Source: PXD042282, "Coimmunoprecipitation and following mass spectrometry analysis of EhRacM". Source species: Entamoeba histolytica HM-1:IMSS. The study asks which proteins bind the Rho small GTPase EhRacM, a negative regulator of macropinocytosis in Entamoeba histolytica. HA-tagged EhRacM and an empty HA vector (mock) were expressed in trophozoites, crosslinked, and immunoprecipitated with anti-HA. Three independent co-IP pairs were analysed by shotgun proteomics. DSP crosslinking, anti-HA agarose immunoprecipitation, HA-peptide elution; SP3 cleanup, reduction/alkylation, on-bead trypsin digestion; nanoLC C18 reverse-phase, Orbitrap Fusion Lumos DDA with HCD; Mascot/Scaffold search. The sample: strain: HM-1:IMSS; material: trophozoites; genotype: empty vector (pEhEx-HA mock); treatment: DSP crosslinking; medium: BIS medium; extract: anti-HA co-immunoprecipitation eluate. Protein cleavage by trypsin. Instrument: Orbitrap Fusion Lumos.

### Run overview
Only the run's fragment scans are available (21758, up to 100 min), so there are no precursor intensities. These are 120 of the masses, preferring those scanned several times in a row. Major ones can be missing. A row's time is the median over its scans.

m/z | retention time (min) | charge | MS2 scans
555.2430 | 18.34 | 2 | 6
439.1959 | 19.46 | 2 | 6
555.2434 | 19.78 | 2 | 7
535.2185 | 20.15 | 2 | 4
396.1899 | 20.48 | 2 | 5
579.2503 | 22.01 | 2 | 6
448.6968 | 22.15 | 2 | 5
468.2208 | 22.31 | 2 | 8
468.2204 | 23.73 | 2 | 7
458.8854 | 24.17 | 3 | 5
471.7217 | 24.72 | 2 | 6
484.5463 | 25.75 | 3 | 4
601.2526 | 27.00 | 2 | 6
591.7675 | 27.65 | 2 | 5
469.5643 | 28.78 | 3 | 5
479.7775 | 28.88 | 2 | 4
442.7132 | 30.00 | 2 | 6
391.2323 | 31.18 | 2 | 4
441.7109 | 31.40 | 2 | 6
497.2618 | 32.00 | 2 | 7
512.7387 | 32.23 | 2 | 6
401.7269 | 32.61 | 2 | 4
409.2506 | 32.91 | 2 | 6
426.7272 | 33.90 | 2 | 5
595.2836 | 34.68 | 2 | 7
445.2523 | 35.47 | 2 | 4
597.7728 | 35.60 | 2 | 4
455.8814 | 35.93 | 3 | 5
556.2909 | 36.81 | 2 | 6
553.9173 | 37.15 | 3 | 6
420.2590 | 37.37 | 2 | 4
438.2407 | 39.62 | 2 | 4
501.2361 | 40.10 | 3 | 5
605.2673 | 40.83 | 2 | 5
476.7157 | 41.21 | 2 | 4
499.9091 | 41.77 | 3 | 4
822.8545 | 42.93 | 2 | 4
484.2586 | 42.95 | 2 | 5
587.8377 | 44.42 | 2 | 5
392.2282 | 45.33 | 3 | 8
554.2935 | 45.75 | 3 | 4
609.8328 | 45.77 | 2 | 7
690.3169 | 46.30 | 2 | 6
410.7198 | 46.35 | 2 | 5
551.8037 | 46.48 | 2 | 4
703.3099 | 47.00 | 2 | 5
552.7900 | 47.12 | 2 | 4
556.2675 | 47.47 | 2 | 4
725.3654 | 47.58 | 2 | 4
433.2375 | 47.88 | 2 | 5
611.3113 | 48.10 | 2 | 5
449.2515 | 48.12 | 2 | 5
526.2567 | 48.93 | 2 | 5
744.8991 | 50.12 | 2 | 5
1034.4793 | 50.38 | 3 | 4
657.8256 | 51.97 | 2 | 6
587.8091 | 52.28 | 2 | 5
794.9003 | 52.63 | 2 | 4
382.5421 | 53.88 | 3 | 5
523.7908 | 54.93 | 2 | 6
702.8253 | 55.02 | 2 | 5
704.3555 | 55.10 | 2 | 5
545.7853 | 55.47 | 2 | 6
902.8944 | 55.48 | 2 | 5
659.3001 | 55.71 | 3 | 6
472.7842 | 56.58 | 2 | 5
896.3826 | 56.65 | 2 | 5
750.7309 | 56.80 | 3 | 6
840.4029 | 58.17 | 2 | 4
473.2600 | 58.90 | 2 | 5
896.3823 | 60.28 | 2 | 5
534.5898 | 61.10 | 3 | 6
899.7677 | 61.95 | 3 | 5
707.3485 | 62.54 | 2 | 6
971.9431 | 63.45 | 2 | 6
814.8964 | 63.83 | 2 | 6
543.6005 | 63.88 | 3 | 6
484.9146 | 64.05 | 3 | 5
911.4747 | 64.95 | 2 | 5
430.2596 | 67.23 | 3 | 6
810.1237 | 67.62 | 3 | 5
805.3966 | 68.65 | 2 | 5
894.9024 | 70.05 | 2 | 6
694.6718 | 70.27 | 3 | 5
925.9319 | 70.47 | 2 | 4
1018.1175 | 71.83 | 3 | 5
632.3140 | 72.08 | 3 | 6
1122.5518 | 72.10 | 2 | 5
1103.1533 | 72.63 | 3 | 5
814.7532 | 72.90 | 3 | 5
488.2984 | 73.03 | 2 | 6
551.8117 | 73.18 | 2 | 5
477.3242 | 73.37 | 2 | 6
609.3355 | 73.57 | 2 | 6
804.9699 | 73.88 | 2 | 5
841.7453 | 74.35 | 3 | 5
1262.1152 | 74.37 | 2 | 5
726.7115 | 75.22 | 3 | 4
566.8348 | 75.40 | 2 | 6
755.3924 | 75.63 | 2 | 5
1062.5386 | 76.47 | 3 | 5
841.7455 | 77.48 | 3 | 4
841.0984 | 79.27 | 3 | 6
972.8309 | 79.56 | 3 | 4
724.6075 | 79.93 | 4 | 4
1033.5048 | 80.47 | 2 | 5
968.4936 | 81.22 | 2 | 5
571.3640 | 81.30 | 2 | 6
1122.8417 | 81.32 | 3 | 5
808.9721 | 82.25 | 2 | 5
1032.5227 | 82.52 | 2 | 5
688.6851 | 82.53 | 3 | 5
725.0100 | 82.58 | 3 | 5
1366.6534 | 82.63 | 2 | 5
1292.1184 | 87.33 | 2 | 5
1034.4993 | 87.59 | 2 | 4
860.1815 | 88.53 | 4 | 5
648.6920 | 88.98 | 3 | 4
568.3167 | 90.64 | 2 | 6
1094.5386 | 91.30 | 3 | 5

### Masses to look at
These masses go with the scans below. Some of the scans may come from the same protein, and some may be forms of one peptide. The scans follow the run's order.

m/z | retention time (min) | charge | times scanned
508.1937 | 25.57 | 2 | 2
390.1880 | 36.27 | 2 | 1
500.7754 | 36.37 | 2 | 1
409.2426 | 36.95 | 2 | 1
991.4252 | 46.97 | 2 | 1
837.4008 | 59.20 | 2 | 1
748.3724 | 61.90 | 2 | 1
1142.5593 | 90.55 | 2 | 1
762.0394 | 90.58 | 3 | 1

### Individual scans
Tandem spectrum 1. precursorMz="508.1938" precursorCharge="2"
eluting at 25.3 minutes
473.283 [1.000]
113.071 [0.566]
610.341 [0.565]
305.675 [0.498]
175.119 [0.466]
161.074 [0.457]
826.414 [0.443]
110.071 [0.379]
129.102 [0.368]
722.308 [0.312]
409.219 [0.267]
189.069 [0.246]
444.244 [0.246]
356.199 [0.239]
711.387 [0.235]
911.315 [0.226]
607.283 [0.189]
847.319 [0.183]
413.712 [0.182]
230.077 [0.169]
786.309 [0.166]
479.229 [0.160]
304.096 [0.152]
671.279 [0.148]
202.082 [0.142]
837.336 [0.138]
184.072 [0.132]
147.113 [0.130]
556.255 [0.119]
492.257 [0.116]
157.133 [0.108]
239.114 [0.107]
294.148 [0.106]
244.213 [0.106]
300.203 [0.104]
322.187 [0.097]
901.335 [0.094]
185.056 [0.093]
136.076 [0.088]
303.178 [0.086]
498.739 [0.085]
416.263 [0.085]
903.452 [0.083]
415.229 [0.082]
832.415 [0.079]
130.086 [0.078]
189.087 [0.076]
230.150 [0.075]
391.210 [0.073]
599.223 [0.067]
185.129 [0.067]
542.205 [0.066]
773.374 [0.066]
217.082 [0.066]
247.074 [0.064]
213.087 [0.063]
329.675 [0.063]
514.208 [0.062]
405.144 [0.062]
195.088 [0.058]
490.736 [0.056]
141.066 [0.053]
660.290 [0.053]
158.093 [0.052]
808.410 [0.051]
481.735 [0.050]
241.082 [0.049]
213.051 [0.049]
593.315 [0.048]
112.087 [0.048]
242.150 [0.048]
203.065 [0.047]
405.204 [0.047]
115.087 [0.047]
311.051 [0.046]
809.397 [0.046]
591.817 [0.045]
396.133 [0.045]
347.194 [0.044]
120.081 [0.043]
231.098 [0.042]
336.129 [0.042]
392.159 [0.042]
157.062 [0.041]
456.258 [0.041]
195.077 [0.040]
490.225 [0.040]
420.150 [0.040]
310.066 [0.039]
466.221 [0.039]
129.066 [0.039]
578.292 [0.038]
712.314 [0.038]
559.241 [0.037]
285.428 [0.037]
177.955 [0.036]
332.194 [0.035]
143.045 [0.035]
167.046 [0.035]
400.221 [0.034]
Interpreted peaks:
| m/z | ion |
|---|---|
| 175.12 | y1 |
| 322.19 | y2 |
| 409.22 | y3 |
| 556.26 | y4 |
| 671.28 | y5 |
| 786.31 | y6 |
| 901.34 | y7 |
| 230.08 | b2 |
| 158.09 | y1-NH3 |
| 391.21 | y3-H2O |
| 492.26 | y4-CH4SO |
| 607.28 | y5-CH4SO |
| 722.31 | y6-CH4SO |
| 837.34 | y7-CH4SO |
| 213.05 | b2-NH3 |
| 202.08 | a2 |
| 112.09 | immonium R-NH3 |
| 120.08 | immonium F |
Putative IDs: {"NDDDM[Oxidation]SFR": "90%"}
Apparently also in the isolation window: GMDTHGIQR (2+, m/z 507.74): b2 189.07, y2 303.18, b3 304.10, b4 405.14, y3 416.26, y4 473.28, b5 542.21, b6 599.22, y5 610.34, y6 711.39, y7 826.41

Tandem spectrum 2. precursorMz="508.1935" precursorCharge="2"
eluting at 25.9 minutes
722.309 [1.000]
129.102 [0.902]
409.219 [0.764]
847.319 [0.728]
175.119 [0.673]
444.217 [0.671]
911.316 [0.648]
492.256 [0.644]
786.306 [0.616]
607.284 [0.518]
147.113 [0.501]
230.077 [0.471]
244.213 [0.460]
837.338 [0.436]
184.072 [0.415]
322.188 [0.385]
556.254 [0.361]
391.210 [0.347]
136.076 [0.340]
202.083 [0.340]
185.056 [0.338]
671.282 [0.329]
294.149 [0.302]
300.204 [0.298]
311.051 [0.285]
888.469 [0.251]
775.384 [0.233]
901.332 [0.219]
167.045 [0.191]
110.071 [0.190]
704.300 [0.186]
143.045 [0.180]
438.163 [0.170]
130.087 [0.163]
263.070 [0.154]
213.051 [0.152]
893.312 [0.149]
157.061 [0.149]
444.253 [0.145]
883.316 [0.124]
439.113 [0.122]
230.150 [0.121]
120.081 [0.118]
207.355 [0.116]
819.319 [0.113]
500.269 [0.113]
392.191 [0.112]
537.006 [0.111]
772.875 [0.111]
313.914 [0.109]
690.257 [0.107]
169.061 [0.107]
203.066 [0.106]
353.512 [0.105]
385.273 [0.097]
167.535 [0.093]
Same precursor as scan 1. Recurring here: scan 1's b2, y1, y2, y3, y4, y5, y6 and y7.
Interpreted peaks:
| m/z | ion |
|---|---|
| 175.12 | y1 |
| 322.19 | y2 |
| 409.22 | y3 |
| 556.25 | y4 |
| 671.28 | y5 |
| 786.31 | y6 |
| 901.33 | y7 |
| 230.08 | b2 |
| 391.21 | y3-H2O |
| 392.19 | y3-NH3 |
| 492.26 | y4-CH4SO |
| 607.28 | y5-CH4SO |
| 722.31 | y6-CH4SO |
| 837.34 | y7-CH4SO |
| 213.05 | b2-NH3 |
| 202.08 | a2 |
| 120.08 | immonium F |
Putative IDs: {"NDDDM[Oxidation]SFR": "99%"}

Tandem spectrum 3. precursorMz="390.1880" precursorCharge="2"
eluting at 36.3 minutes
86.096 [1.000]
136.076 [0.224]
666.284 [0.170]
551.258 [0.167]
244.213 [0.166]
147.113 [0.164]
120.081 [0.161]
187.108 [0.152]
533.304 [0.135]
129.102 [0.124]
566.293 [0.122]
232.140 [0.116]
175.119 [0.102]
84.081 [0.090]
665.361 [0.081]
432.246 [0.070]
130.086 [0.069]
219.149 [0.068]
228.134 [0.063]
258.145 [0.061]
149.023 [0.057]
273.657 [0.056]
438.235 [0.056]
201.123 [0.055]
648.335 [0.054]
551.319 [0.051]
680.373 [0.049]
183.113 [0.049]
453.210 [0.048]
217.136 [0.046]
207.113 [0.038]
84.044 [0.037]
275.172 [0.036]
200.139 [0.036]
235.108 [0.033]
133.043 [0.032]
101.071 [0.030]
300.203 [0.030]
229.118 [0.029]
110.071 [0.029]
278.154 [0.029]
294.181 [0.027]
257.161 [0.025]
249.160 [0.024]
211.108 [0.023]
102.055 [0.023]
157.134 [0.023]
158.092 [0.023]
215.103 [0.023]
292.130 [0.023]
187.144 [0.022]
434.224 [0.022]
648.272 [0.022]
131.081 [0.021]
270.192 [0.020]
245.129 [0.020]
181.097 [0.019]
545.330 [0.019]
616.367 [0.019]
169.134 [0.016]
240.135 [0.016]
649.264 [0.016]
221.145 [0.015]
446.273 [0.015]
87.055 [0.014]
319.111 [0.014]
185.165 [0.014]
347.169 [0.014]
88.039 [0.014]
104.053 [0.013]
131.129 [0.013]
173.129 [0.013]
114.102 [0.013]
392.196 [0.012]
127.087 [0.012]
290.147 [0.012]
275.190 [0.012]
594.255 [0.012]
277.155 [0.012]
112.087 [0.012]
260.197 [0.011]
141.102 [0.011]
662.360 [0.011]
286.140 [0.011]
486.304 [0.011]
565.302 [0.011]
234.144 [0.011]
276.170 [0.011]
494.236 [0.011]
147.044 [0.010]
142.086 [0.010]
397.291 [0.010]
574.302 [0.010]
Interpreted peaks:
| m/z | ion |
|---|---|
| 175.12 | y1 |
| 232.14 | y2 |
| 347.17 | y3 |
| 494.24 | y4 |
| 551.26 | y5 |
| 666.28 | y6 |
| 229.12 | b2 |
| 286.14 | b3 |
| 158.09 | y1-NH3 |
| 648.27 | y6-H2O |
| 649.26 | y6-NH3 |
| 211.11 | b2-H2O |
| 201.12 | a2 |
| 258.15 | a3 |
| 86.10 | immonium L/I |
| 88.04 | immonium D |
| 112.09 | immonium R-NH3 |
| 120.08 | immonium F |
Putative IDs: {"IDGFDGR": "99%"}

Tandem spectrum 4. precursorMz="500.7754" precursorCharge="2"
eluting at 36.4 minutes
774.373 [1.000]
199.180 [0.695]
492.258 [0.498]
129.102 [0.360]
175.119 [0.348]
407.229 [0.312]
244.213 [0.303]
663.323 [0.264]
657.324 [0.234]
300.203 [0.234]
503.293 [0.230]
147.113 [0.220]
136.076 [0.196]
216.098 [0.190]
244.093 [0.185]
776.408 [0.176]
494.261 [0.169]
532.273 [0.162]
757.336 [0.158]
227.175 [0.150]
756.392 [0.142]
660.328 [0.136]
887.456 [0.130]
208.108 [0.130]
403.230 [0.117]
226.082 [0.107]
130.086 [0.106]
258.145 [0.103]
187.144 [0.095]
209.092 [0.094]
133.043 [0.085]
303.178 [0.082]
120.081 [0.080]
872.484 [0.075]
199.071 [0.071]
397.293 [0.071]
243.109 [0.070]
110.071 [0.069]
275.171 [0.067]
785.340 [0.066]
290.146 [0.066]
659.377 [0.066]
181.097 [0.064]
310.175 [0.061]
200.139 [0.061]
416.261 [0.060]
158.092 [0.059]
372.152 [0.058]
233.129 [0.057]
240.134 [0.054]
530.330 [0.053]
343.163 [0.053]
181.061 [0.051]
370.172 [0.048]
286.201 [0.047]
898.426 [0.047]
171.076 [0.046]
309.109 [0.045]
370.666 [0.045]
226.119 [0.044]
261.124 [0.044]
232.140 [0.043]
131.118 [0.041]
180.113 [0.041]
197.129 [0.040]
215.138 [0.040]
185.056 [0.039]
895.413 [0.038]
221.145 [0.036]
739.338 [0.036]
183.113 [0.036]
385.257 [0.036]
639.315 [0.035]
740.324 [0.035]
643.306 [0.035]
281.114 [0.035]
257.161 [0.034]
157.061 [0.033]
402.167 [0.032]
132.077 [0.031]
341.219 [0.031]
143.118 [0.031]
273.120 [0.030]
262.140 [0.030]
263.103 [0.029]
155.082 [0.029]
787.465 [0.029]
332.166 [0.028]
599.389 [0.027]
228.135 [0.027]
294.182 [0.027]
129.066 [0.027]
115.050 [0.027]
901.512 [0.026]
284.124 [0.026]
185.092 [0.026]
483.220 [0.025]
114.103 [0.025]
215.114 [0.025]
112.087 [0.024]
Interpreted peaks:
| m/z | ion |
|---|---|
| 175.12 | y1 |
| 290.15 | y2 |
| 403.23 | y3 |
| 532.27 | y4 |
| 660.33 | y5 |
| 774.37 | y6 |
| 887.46 | y7 |
| 227.18 | b2 |
| 341.22 | b3 |
| 158.09 | y1-NH3 |
| 273.12 | y2-NH3 |
| 643.31 | y5-NH3 |
| 199.18 | a2 |
| 492.26 | prec-NH3 2+ |
| 372.15 | int(NQE) |
| 112.09 | immonium R-NH3 |
Putative IDs: {"LINQEIDR": "99%"}
Apparently also in the isolation window: NEVYSPYK (2+, m/z 500.24): y1 147.11, b2 244.09, y2 310.18, b3 343.16, y3 407.23, y4 494.26, y5 657.32, y6 756.39

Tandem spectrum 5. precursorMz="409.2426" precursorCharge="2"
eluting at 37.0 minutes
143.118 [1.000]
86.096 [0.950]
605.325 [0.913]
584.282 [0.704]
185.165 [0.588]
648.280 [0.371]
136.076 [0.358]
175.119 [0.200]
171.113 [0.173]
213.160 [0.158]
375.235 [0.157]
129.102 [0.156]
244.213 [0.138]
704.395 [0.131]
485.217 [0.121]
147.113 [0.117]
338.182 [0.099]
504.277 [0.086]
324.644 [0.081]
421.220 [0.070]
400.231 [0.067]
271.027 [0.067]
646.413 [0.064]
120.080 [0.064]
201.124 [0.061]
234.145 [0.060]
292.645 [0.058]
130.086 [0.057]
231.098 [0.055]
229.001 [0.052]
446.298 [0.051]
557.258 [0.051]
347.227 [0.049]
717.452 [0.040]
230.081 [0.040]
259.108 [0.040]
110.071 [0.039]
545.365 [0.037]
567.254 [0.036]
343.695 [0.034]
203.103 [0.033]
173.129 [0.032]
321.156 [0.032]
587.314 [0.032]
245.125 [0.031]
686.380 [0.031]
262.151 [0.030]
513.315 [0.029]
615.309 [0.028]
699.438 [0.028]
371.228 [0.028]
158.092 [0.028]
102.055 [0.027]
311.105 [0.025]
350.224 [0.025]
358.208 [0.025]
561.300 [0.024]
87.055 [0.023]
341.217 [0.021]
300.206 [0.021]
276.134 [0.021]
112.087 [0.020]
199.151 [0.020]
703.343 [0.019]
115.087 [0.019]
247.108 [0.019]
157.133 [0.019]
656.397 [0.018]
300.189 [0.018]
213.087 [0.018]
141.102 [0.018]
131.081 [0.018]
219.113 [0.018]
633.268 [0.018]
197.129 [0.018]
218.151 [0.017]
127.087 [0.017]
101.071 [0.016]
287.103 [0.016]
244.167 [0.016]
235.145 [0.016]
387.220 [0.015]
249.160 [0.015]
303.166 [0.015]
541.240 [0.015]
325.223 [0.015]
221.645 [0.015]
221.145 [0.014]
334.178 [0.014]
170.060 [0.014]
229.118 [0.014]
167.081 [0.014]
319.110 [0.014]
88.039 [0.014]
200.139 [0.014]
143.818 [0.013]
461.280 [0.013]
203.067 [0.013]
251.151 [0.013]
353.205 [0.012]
Interpreted peaks:
| m/z | ion |
|---|---|
| 175.12 | y1 |
| 262.15 | y2 |
| 375.24 | y3 |
| 504.28 | y4 |
| 605.33 | y5 |
| 303.17 | y5 2+ |
| 704.40 | y6 |
| 213.16 | b2 |
| 158.09 | y1-NH3 |
| 245.13 | y2-NH3 |
| 358.21 | y3-NH3 |
| 587.31 | y5-H2O |
| 686.38 | y6-H2O |
| 343.70 | y6-H2O 2+ |
| 185.17 | a2 |
| 86.10 | immonium L/I |
| 102.06 | immonium E |
| 112.09 | immonium R-NH3 |
Putative IDs: {"LVTELSR": "99%"}

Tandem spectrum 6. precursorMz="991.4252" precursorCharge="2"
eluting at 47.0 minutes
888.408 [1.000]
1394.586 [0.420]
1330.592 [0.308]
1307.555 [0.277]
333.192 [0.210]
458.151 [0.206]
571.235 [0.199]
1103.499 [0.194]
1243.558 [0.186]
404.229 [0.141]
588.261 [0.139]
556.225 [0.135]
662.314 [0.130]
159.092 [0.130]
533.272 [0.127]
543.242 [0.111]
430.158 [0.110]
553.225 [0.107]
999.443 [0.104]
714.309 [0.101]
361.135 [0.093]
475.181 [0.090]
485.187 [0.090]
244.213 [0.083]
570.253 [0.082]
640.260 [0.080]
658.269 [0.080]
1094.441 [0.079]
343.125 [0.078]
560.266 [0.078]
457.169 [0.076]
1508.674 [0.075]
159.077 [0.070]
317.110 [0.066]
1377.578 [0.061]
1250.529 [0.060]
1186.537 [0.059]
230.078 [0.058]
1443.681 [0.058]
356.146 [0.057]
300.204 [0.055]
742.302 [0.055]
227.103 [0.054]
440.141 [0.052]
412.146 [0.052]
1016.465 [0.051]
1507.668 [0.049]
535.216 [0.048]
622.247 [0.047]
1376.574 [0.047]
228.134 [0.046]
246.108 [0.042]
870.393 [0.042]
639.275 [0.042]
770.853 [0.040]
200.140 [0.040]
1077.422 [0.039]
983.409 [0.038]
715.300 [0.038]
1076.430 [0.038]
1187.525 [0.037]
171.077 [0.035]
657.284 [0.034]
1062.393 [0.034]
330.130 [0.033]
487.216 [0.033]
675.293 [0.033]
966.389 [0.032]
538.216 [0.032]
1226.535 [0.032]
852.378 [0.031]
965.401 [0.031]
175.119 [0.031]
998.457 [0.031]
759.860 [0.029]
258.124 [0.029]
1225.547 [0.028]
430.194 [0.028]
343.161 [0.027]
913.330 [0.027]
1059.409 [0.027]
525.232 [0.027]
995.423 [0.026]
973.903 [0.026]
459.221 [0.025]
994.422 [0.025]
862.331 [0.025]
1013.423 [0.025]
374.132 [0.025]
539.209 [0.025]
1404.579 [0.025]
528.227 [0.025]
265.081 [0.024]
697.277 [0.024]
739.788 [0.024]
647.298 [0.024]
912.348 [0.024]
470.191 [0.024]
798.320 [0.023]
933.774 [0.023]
Interpreted peaks:
| m/z | ion |
|---|---|
| 333.19 | y2 |
| 404.23 | y3 |
| 533.27 | y4 |
| 662.31 | y5 |
| 888.41 | y7 |
| 1016.47 | y8 |
| 1103.50 | y9 |
| 1250.53 | y10 |
| 1307.56 | y11 |
| 1394.59 | y12 |
| 1507.67 | y13 |
| 159.08 | b2 |
| 246.11 | b3 |
| 361.14 | b4 |
| 475.18 | b5 |
| 588.26 | b6 |
| 675.29 | b7 |
| 966.39 | b10 |
| 1094.44 | b11 |
| 870.39 | y7-H2O |
| 998.46 | y8-H2O |
| 999.44 | y8-NH3 |
| 543.24 | y9-H2O 2+ |
| 1186.54 | y10-CH4SO |
| 1243.56 | y11-CH4SO |
| 1330.59 | y12-CH4SO |
| 1376.57 | y12-H2O |
| 1443.68 | y13-CH4SO |
| 343.13 | b4-H2O |
| 457.17 | b5-H2O |
| 458.15 | b5-NH3 |
| 570.25 | b6-H2O |
| 571.24 | b6-NH3 |
| 657.28 | b7-H2O |
| 658.27 | b7-NH3 |
| 714.31 | b8-H2O |
| 862.33 | b9-NH3 |
| 1076.43 | b11-H2O |
| 1077.42 | b11-NH3 |
| 560.27 | a6 |
| 647.30 | a7 |
| 200.14 | int(NL-CO) |
| 227.10 | int(PE) |
| 228.13 | int(NL) |
| 230.08 | int(DN) |
| 258.12 | int(AW) |
| 317.11 | int(SDN) |
| 330.13 | int(EEA) |
| 343.16 | int(DNL) |
| 356.15 | int(PEE) |
| 374.13 | int(GSDN) |
| 430.19 | int(SDNL) |
| 485.19 | int(PEEE) |
| 556.23 | int(PEEEA) |
| 742.30 | int(PEEEAW) |
| 159.09 | immonium W |
| 1377.58 | y12-H2O isotope |
| 1508.67 | y13 isotope |
Putative IDs: {"TGSDNLSGM[Oxidation]SQPEEEAWK": "99%"}

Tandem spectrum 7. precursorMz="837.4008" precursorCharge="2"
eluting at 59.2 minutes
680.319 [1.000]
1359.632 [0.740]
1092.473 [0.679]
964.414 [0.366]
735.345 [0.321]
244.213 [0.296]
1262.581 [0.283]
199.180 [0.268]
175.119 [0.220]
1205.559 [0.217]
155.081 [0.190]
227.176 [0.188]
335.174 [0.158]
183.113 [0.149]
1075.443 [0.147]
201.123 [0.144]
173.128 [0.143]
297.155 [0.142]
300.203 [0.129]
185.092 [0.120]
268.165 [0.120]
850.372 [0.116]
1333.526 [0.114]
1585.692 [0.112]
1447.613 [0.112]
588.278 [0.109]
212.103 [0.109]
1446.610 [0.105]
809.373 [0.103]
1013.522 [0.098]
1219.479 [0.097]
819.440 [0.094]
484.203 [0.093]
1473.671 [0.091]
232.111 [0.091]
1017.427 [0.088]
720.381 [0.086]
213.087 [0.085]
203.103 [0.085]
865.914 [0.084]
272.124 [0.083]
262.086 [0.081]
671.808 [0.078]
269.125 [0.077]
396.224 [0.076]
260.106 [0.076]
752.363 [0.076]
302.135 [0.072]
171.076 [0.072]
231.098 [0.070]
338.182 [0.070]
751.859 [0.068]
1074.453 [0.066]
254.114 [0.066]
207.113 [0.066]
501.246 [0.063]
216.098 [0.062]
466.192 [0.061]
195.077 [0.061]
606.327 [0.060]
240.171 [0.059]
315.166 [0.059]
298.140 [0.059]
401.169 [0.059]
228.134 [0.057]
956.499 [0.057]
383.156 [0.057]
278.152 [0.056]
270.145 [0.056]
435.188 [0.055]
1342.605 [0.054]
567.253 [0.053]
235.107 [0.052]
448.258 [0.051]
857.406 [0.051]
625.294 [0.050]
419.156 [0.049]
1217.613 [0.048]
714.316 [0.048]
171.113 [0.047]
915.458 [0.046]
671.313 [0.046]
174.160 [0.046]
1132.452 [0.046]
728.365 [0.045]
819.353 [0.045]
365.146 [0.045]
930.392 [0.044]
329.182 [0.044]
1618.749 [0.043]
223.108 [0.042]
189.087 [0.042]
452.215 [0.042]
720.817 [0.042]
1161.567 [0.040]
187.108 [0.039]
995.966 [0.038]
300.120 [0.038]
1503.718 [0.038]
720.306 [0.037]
Interpreted peaks:
| m/z | ion |
|---|---|
| 175.12 | y1 |
| 338.18 | y2 |
| 501.25 | y3 |
| 588.28 | y4 |
| 735.35 | y5 |
| 850.37 | y6 |
| 964.41 | y7 |
| 1092.47 | y8 |
| 1205.56 | y9 |
| 1262.58 | y10 |
| 1359.63 | y11 |
| 680.32 | y11 2+ |
| 1473.67 | y12 |
| 201.12 | b2 |
| 315.17 | b3 |
| 1075.44 | y8-NH3 |
| 1342.61 | y11-NH3 |
| 671.31 | y11-H2O 2+ |
| 671.81 | y11-NH3 2+ |
| 183.11 | b2-H2O |
| 297.16 | b3-H2O |
| 298.14 | b3-NH3 |
| 452.22 | b5-NH3 |
| 173.13 | a2 |
| 155.08 | int(PG) |
| 171.11 | int(GI) |
| 207.11 | int(FS-CO) |
| 212.10 | int(NP) |
| 216.10 | int(TN) |
| 235.11 | int(FS) |
| 268.17 | int(PGI) |
| 269.13 | int(NPG) |
| 396.22 | int(PGIQ) |
| 625.29 | int(PGIQND) |
Putative IDs: {"VTNPGIQNDFSYYR": "99%"}
Apparently also in the isolation window: ETSTTC[Carbamidomethyl]VLDGNNGFGHVNGTIGMK (3+, m/z 837.05): b2 231.10, y2 278.15, y3 335.17, y4 448.26, y6 606.33, y8 819.44, y9 956.50, y10 1013.52, y12 1217.61

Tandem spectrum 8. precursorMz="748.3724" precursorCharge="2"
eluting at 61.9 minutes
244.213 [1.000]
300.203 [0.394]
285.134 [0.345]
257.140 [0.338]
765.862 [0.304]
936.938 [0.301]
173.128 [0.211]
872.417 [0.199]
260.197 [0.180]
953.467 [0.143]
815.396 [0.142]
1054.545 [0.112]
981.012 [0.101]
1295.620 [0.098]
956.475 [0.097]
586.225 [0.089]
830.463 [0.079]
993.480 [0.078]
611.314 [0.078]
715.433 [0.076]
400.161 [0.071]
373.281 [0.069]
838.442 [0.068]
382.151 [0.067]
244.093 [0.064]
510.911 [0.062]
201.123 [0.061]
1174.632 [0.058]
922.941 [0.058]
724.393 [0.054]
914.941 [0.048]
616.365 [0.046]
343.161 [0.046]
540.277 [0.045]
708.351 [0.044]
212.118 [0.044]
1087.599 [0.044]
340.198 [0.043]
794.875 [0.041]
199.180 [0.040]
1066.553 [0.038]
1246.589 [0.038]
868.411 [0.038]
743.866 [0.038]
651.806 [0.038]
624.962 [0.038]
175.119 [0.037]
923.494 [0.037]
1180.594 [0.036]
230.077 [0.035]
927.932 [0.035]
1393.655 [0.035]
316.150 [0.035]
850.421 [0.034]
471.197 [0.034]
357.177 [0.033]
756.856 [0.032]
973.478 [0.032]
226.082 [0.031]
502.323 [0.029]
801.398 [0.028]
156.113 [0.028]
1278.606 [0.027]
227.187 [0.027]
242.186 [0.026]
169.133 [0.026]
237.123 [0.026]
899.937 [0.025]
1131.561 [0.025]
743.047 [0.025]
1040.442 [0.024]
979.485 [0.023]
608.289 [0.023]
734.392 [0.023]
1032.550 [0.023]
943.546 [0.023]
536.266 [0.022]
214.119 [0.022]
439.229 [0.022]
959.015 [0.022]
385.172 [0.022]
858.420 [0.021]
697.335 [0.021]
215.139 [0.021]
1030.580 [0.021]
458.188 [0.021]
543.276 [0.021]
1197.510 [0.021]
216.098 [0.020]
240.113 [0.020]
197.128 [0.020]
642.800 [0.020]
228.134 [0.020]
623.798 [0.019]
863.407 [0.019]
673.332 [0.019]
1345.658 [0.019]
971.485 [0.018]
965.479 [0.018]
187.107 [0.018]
Interpreted peaks:
| m/z | ion |
|---|---|
| 175.12 | y1 |
| 439.23 | y3 |
| 540.28 | y4 |
| 611.31 | y5 |
| 724.39 | y6 |
| 838.44 | y7 |
| 953.47 | y8 |
| 1066.55 | y9 |
| 1180.59 | y10 |
| 1295.62 | y11 |
| 201.12 | b2 |
| 316.15 | b3 |
| 543.28 | b5 |
| 956.48 | b9 |
| 1278.61 | y11-NH3 |
| 868.41 | b8-NH3 |
| 173.13 | a2 |
Putative IDs: {"SIDNLDNLATTYR": "99%"}

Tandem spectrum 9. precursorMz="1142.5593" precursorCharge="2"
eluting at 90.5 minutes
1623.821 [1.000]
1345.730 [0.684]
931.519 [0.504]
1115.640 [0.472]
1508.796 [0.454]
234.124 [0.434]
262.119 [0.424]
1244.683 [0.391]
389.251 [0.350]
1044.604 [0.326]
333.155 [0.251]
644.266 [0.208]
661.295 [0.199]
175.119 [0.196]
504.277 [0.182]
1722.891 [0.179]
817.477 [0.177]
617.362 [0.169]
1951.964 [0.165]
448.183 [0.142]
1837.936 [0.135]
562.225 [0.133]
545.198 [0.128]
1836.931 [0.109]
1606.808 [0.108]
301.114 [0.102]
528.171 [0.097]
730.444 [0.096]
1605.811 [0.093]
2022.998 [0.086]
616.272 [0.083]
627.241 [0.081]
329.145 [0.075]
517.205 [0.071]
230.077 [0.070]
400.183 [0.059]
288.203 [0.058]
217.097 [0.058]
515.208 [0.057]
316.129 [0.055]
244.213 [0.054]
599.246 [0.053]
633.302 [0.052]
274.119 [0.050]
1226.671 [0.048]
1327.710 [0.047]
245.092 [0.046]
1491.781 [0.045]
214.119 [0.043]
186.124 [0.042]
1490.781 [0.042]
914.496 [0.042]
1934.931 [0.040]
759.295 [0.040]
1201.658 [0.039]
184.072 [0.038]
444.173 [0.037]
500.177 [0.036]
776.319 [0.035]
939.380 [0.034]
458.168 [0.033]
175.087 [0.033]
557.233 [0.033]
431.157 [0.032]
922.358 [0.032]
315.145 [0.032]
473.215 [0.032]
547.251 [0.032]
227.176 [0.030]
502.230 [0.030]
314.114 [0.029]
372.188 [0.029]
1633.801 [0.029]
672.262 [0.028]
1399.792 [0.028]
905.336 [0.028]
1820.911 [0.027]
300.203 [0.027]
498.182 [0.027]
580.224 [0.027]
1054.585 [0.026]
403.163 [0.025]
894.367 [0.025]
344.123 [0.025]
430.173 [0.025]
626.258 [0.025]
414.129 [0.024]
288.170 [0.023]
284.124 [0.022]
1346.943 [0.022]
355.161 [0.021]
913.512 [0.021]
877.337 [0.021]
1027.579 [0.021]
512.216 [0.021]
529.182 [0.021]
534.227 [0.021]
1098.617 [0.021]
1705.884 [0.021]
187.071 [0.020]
Interpreted peaks:
| m/z | ion |
|---|---|
| 175.12 | y1 |
| 288.20 | y2 |
| 389.25 | y3 |
| 504.28 | y4 |
| 617.36 | y5 |
| 730.44 | y6 |
| 817.48 | y7 |
| 931.52 | y8 |
| 1044.60 | y9 |
| 1115.64 | y10 |
| 1244.68 | y11 |
| 1345.73 | y12 |
| 1508.80 | y13 |
| 1623.82 | y14 |
| 1722.89 | y15 |
| 1836.93 | y16 |
| 1951.96 | y17 |
| 2023.00 | y18 |
| 262.12 | b2 |
| 333.16 | b3 |
| 448.18 | b4 |
| 562.23 | b5 |
| 661.30 | b6 |
| 776.32 | b7 |
| 939.38 | b8 |
| 913.51 | y8-H2O |
| 914.50 | y8-NH3 |
| 1027.58 | y9-NH3 |
| 1098.62 | y10-NH3 |
| 1226.67 | y11-H2O |
| 1327.71 | y12-H2O |
| 1490.78 | y13-H2O |
| 1491.78 | y13-NH3 |
| 1605.81 | y14-H2O |
| 1606.81 | y14-NH3 |
| 1934.93 | y17-NH3 |
| 245.09 | b2-NH3 |
| 315.15 | b3-H2O |
| 316.13 | b3-NH3 |
| 430.17 | b4-H2O |
| 431.16 | b4-NH3 |
| 545.20 | b5-NH3 |
| 644.27 | b6-NH3 |
| 759.30 | b7-NH3 |
| 922.36 | b8-NH3 |
| 234.12 | a2 |
| 534.23 | a5 |
| 633.30 | a6 |
| 186.12 | int(NV-CO) |
| 187.07 | int(AD) |
| 214.12 | int(NV) |
| 227.18 | int(LL) |
| 230.08 | int(DN) |
| 301.11 | int(ADN) |
| 329.15 | int(DNV) |
| 400.18 | int(ADNV) |
| 444.17 | int(DNVD) |
| 1837.94 | y16 isotope |
Putative IDs: {"NFADNVDYTEAINSLLDTIR": "99%"}

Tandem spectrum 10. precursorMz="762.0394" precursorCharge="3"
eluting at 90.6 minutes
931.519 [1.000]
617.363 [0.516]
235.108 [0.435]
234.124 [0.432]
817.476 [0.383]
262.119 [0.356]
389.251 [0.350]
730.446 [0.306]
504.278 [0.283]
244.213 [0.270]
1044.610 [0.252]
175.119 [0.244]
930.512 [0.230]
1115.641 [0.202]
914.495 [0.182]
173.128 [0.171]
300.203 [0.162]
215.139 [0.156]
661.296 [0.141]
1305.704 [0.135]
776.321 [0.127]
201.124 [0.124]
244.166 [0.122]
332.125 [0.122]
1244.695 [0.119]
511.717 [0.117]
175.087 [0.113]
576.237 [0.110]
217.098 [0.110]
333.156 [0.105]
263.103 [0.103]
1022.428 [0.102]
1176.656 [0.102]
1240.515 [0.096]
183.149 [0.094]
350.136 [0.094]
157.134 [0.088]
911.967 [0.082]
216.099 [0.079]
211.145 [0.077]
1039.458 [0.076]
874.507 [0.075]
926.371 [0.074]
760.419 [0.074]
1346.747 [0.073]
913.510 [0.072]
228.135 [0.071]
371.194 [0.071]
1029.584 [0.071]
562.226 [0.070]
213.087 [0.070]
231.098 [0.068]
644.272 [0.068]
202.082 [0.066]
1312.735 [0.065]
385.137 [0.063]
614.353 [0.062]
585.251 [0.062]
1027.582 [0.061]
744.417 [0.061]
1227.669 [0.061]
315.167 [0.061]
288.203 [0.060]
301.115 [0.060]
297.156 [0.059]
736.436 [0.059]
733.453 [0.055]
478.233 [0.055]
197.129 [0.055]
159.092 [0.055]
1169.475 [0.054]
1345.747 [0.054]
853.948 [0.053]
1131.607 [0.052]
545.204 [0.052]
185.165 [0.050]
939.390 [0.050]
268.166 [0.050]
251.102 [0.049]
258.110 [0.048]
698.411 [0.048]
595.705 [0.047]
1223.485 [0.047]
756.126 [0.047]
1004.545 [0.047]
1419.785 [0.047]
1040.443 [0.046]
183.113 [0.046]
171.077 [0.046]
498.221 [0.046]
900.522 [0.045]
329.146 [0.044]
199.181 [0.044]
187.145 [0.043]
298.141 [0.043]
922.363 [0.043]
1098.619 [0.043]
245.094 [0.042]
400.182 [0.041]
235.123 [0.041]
Same neutral mass as scan 9, in a different charge state and at about the same time. Recurring here: scan 9's y5, y6, y7, y8, y9, y10, y11 and y12.
Interpreted peaks:
| m/z | ion |
|---|---|
| 175.12 | y1 |
| 288.20 | y2 |
| 389.25 | y3 |
| 504.28 | y4 |
| 617.36 | y5 |
| 730.45 | y6 |
| 817.48 | y7 |
| 931.52 | y8 |
| 1044.61 | y9 |
| 1115.64 | y10 |
| 1244.70 | y11 |
| 1345.75 | y12 |
| 262.12 | b2 |
| 333.16 | b3 |
| 562.23 | b5 |
| 661.30 | b6 |
| 776.32 | b7 |
| 939.39 | b8 |
| 1040.44 | b9 |
| 1169.48 | b10 |
| 1240.52 | b11 |
| 913.51 | y8-H2O |
| 914.50 | y8-NH3 |
| 1027.58 | y9-NH3 |
| 1098.62 | y10-NH3 |
| 1227.67 | y11-NH3 |
| 245.09 | b2-NH3 |
| 545.20 | b5-NH3 |
| 644.27 | b6-NH3 |
| 922.36 | b8-NH3 |
| 1022.43 | b9-H2O |
| 1223.49 | b11-NH3 |
| 234.12 | a2 |
| 173.13 | int(SL-CO) |
| 183.11 | int(SL-H2O) |
| 187.15 | int(TI-CO) |
| 197.13 | int(TI-H2O) |
| 201.12 | int(SL) |
| 202.08 | int(NS) |
| 213.09 | int(TE-H2O) |
| 215.14 | int(TI) |
| 228.14 | int(IN) |
| 231.10 | int(TE) |
| 297.16 | int(INS-H2O) |
| 301.12 | int(ADN) |
| 315.17 | int(INS) |
| 329.15 | int(DNV) |
| 400.18 | int(ADNV) |
| 1346.75 | y12 isotope |
Putative IDs: {"NFADNVDYTEAINSLLDTIR": "99%"}
Apparently also in the isolation window: DFSLDDATIEFVGHTIALYR (3+, m/z 761.71): b2 263.10, b3 350.14, y6 736.44, y8 930.51, y9 1029.58, y10 1176.66, y11 1305.70

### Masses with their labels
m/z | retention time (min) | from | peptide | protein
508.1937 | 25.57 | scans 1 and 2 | NDDDM[Oxidation]SFR | Ras family protein (C4LSQ9)
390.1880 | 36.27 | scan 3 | IDGFDGR | Ras family protein (C4LSQ9)
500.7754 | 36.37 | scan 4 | LINQEIDR | Ras family protein (C4LSQ9)
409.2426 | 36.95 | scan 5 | LVTELSR | CYRIA/CYRIB Rac1 binding domain-containing protein (C4M3D8)
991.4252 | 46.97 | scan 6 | TGSDNLSGM[Oxidation]SQPEEEAWK | CYRIA/CYRIB Rac1 binding domain-containing protein (C4M3D8)
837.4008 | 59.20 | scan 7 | VTNPGIQNDFSYYR | CYRIA/CYRIB Rac1 binding domain-containing protein (C4M3D8)
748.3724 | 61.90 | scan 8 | SIDNLDNLATTYR | Ras family protein (C4LSQ9)
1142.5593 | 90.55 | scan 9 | NFADNVDYTEAINSLLDTIR | CYRIA/CYRIB Rac1 binding domain-containing protein (C4M3D8)
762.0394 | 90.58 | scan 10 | NFADNVDYTEAINSLLDTIR | CYRIA/CYRIB Rac1 binding domain-containing protein (C4M3D8)

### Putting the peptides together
- Scans 1, 2, 3, 4 and 8: 4 peptides of Ras family protein (EHI_152210, C4LSQ9). These scans cover residues 98-104, 135-142, 268-275 and 312-324 of its 499 residues.
- Scans 5, 6, 7, 9 and 10: 4 peptides of CYRIA/CYRIB Rac1 binding domain-containing protein (EHI_095810, C4M3D8). These scans cover residues 69-86, 112-118, 150-163 and 284-303 of its 323 residues.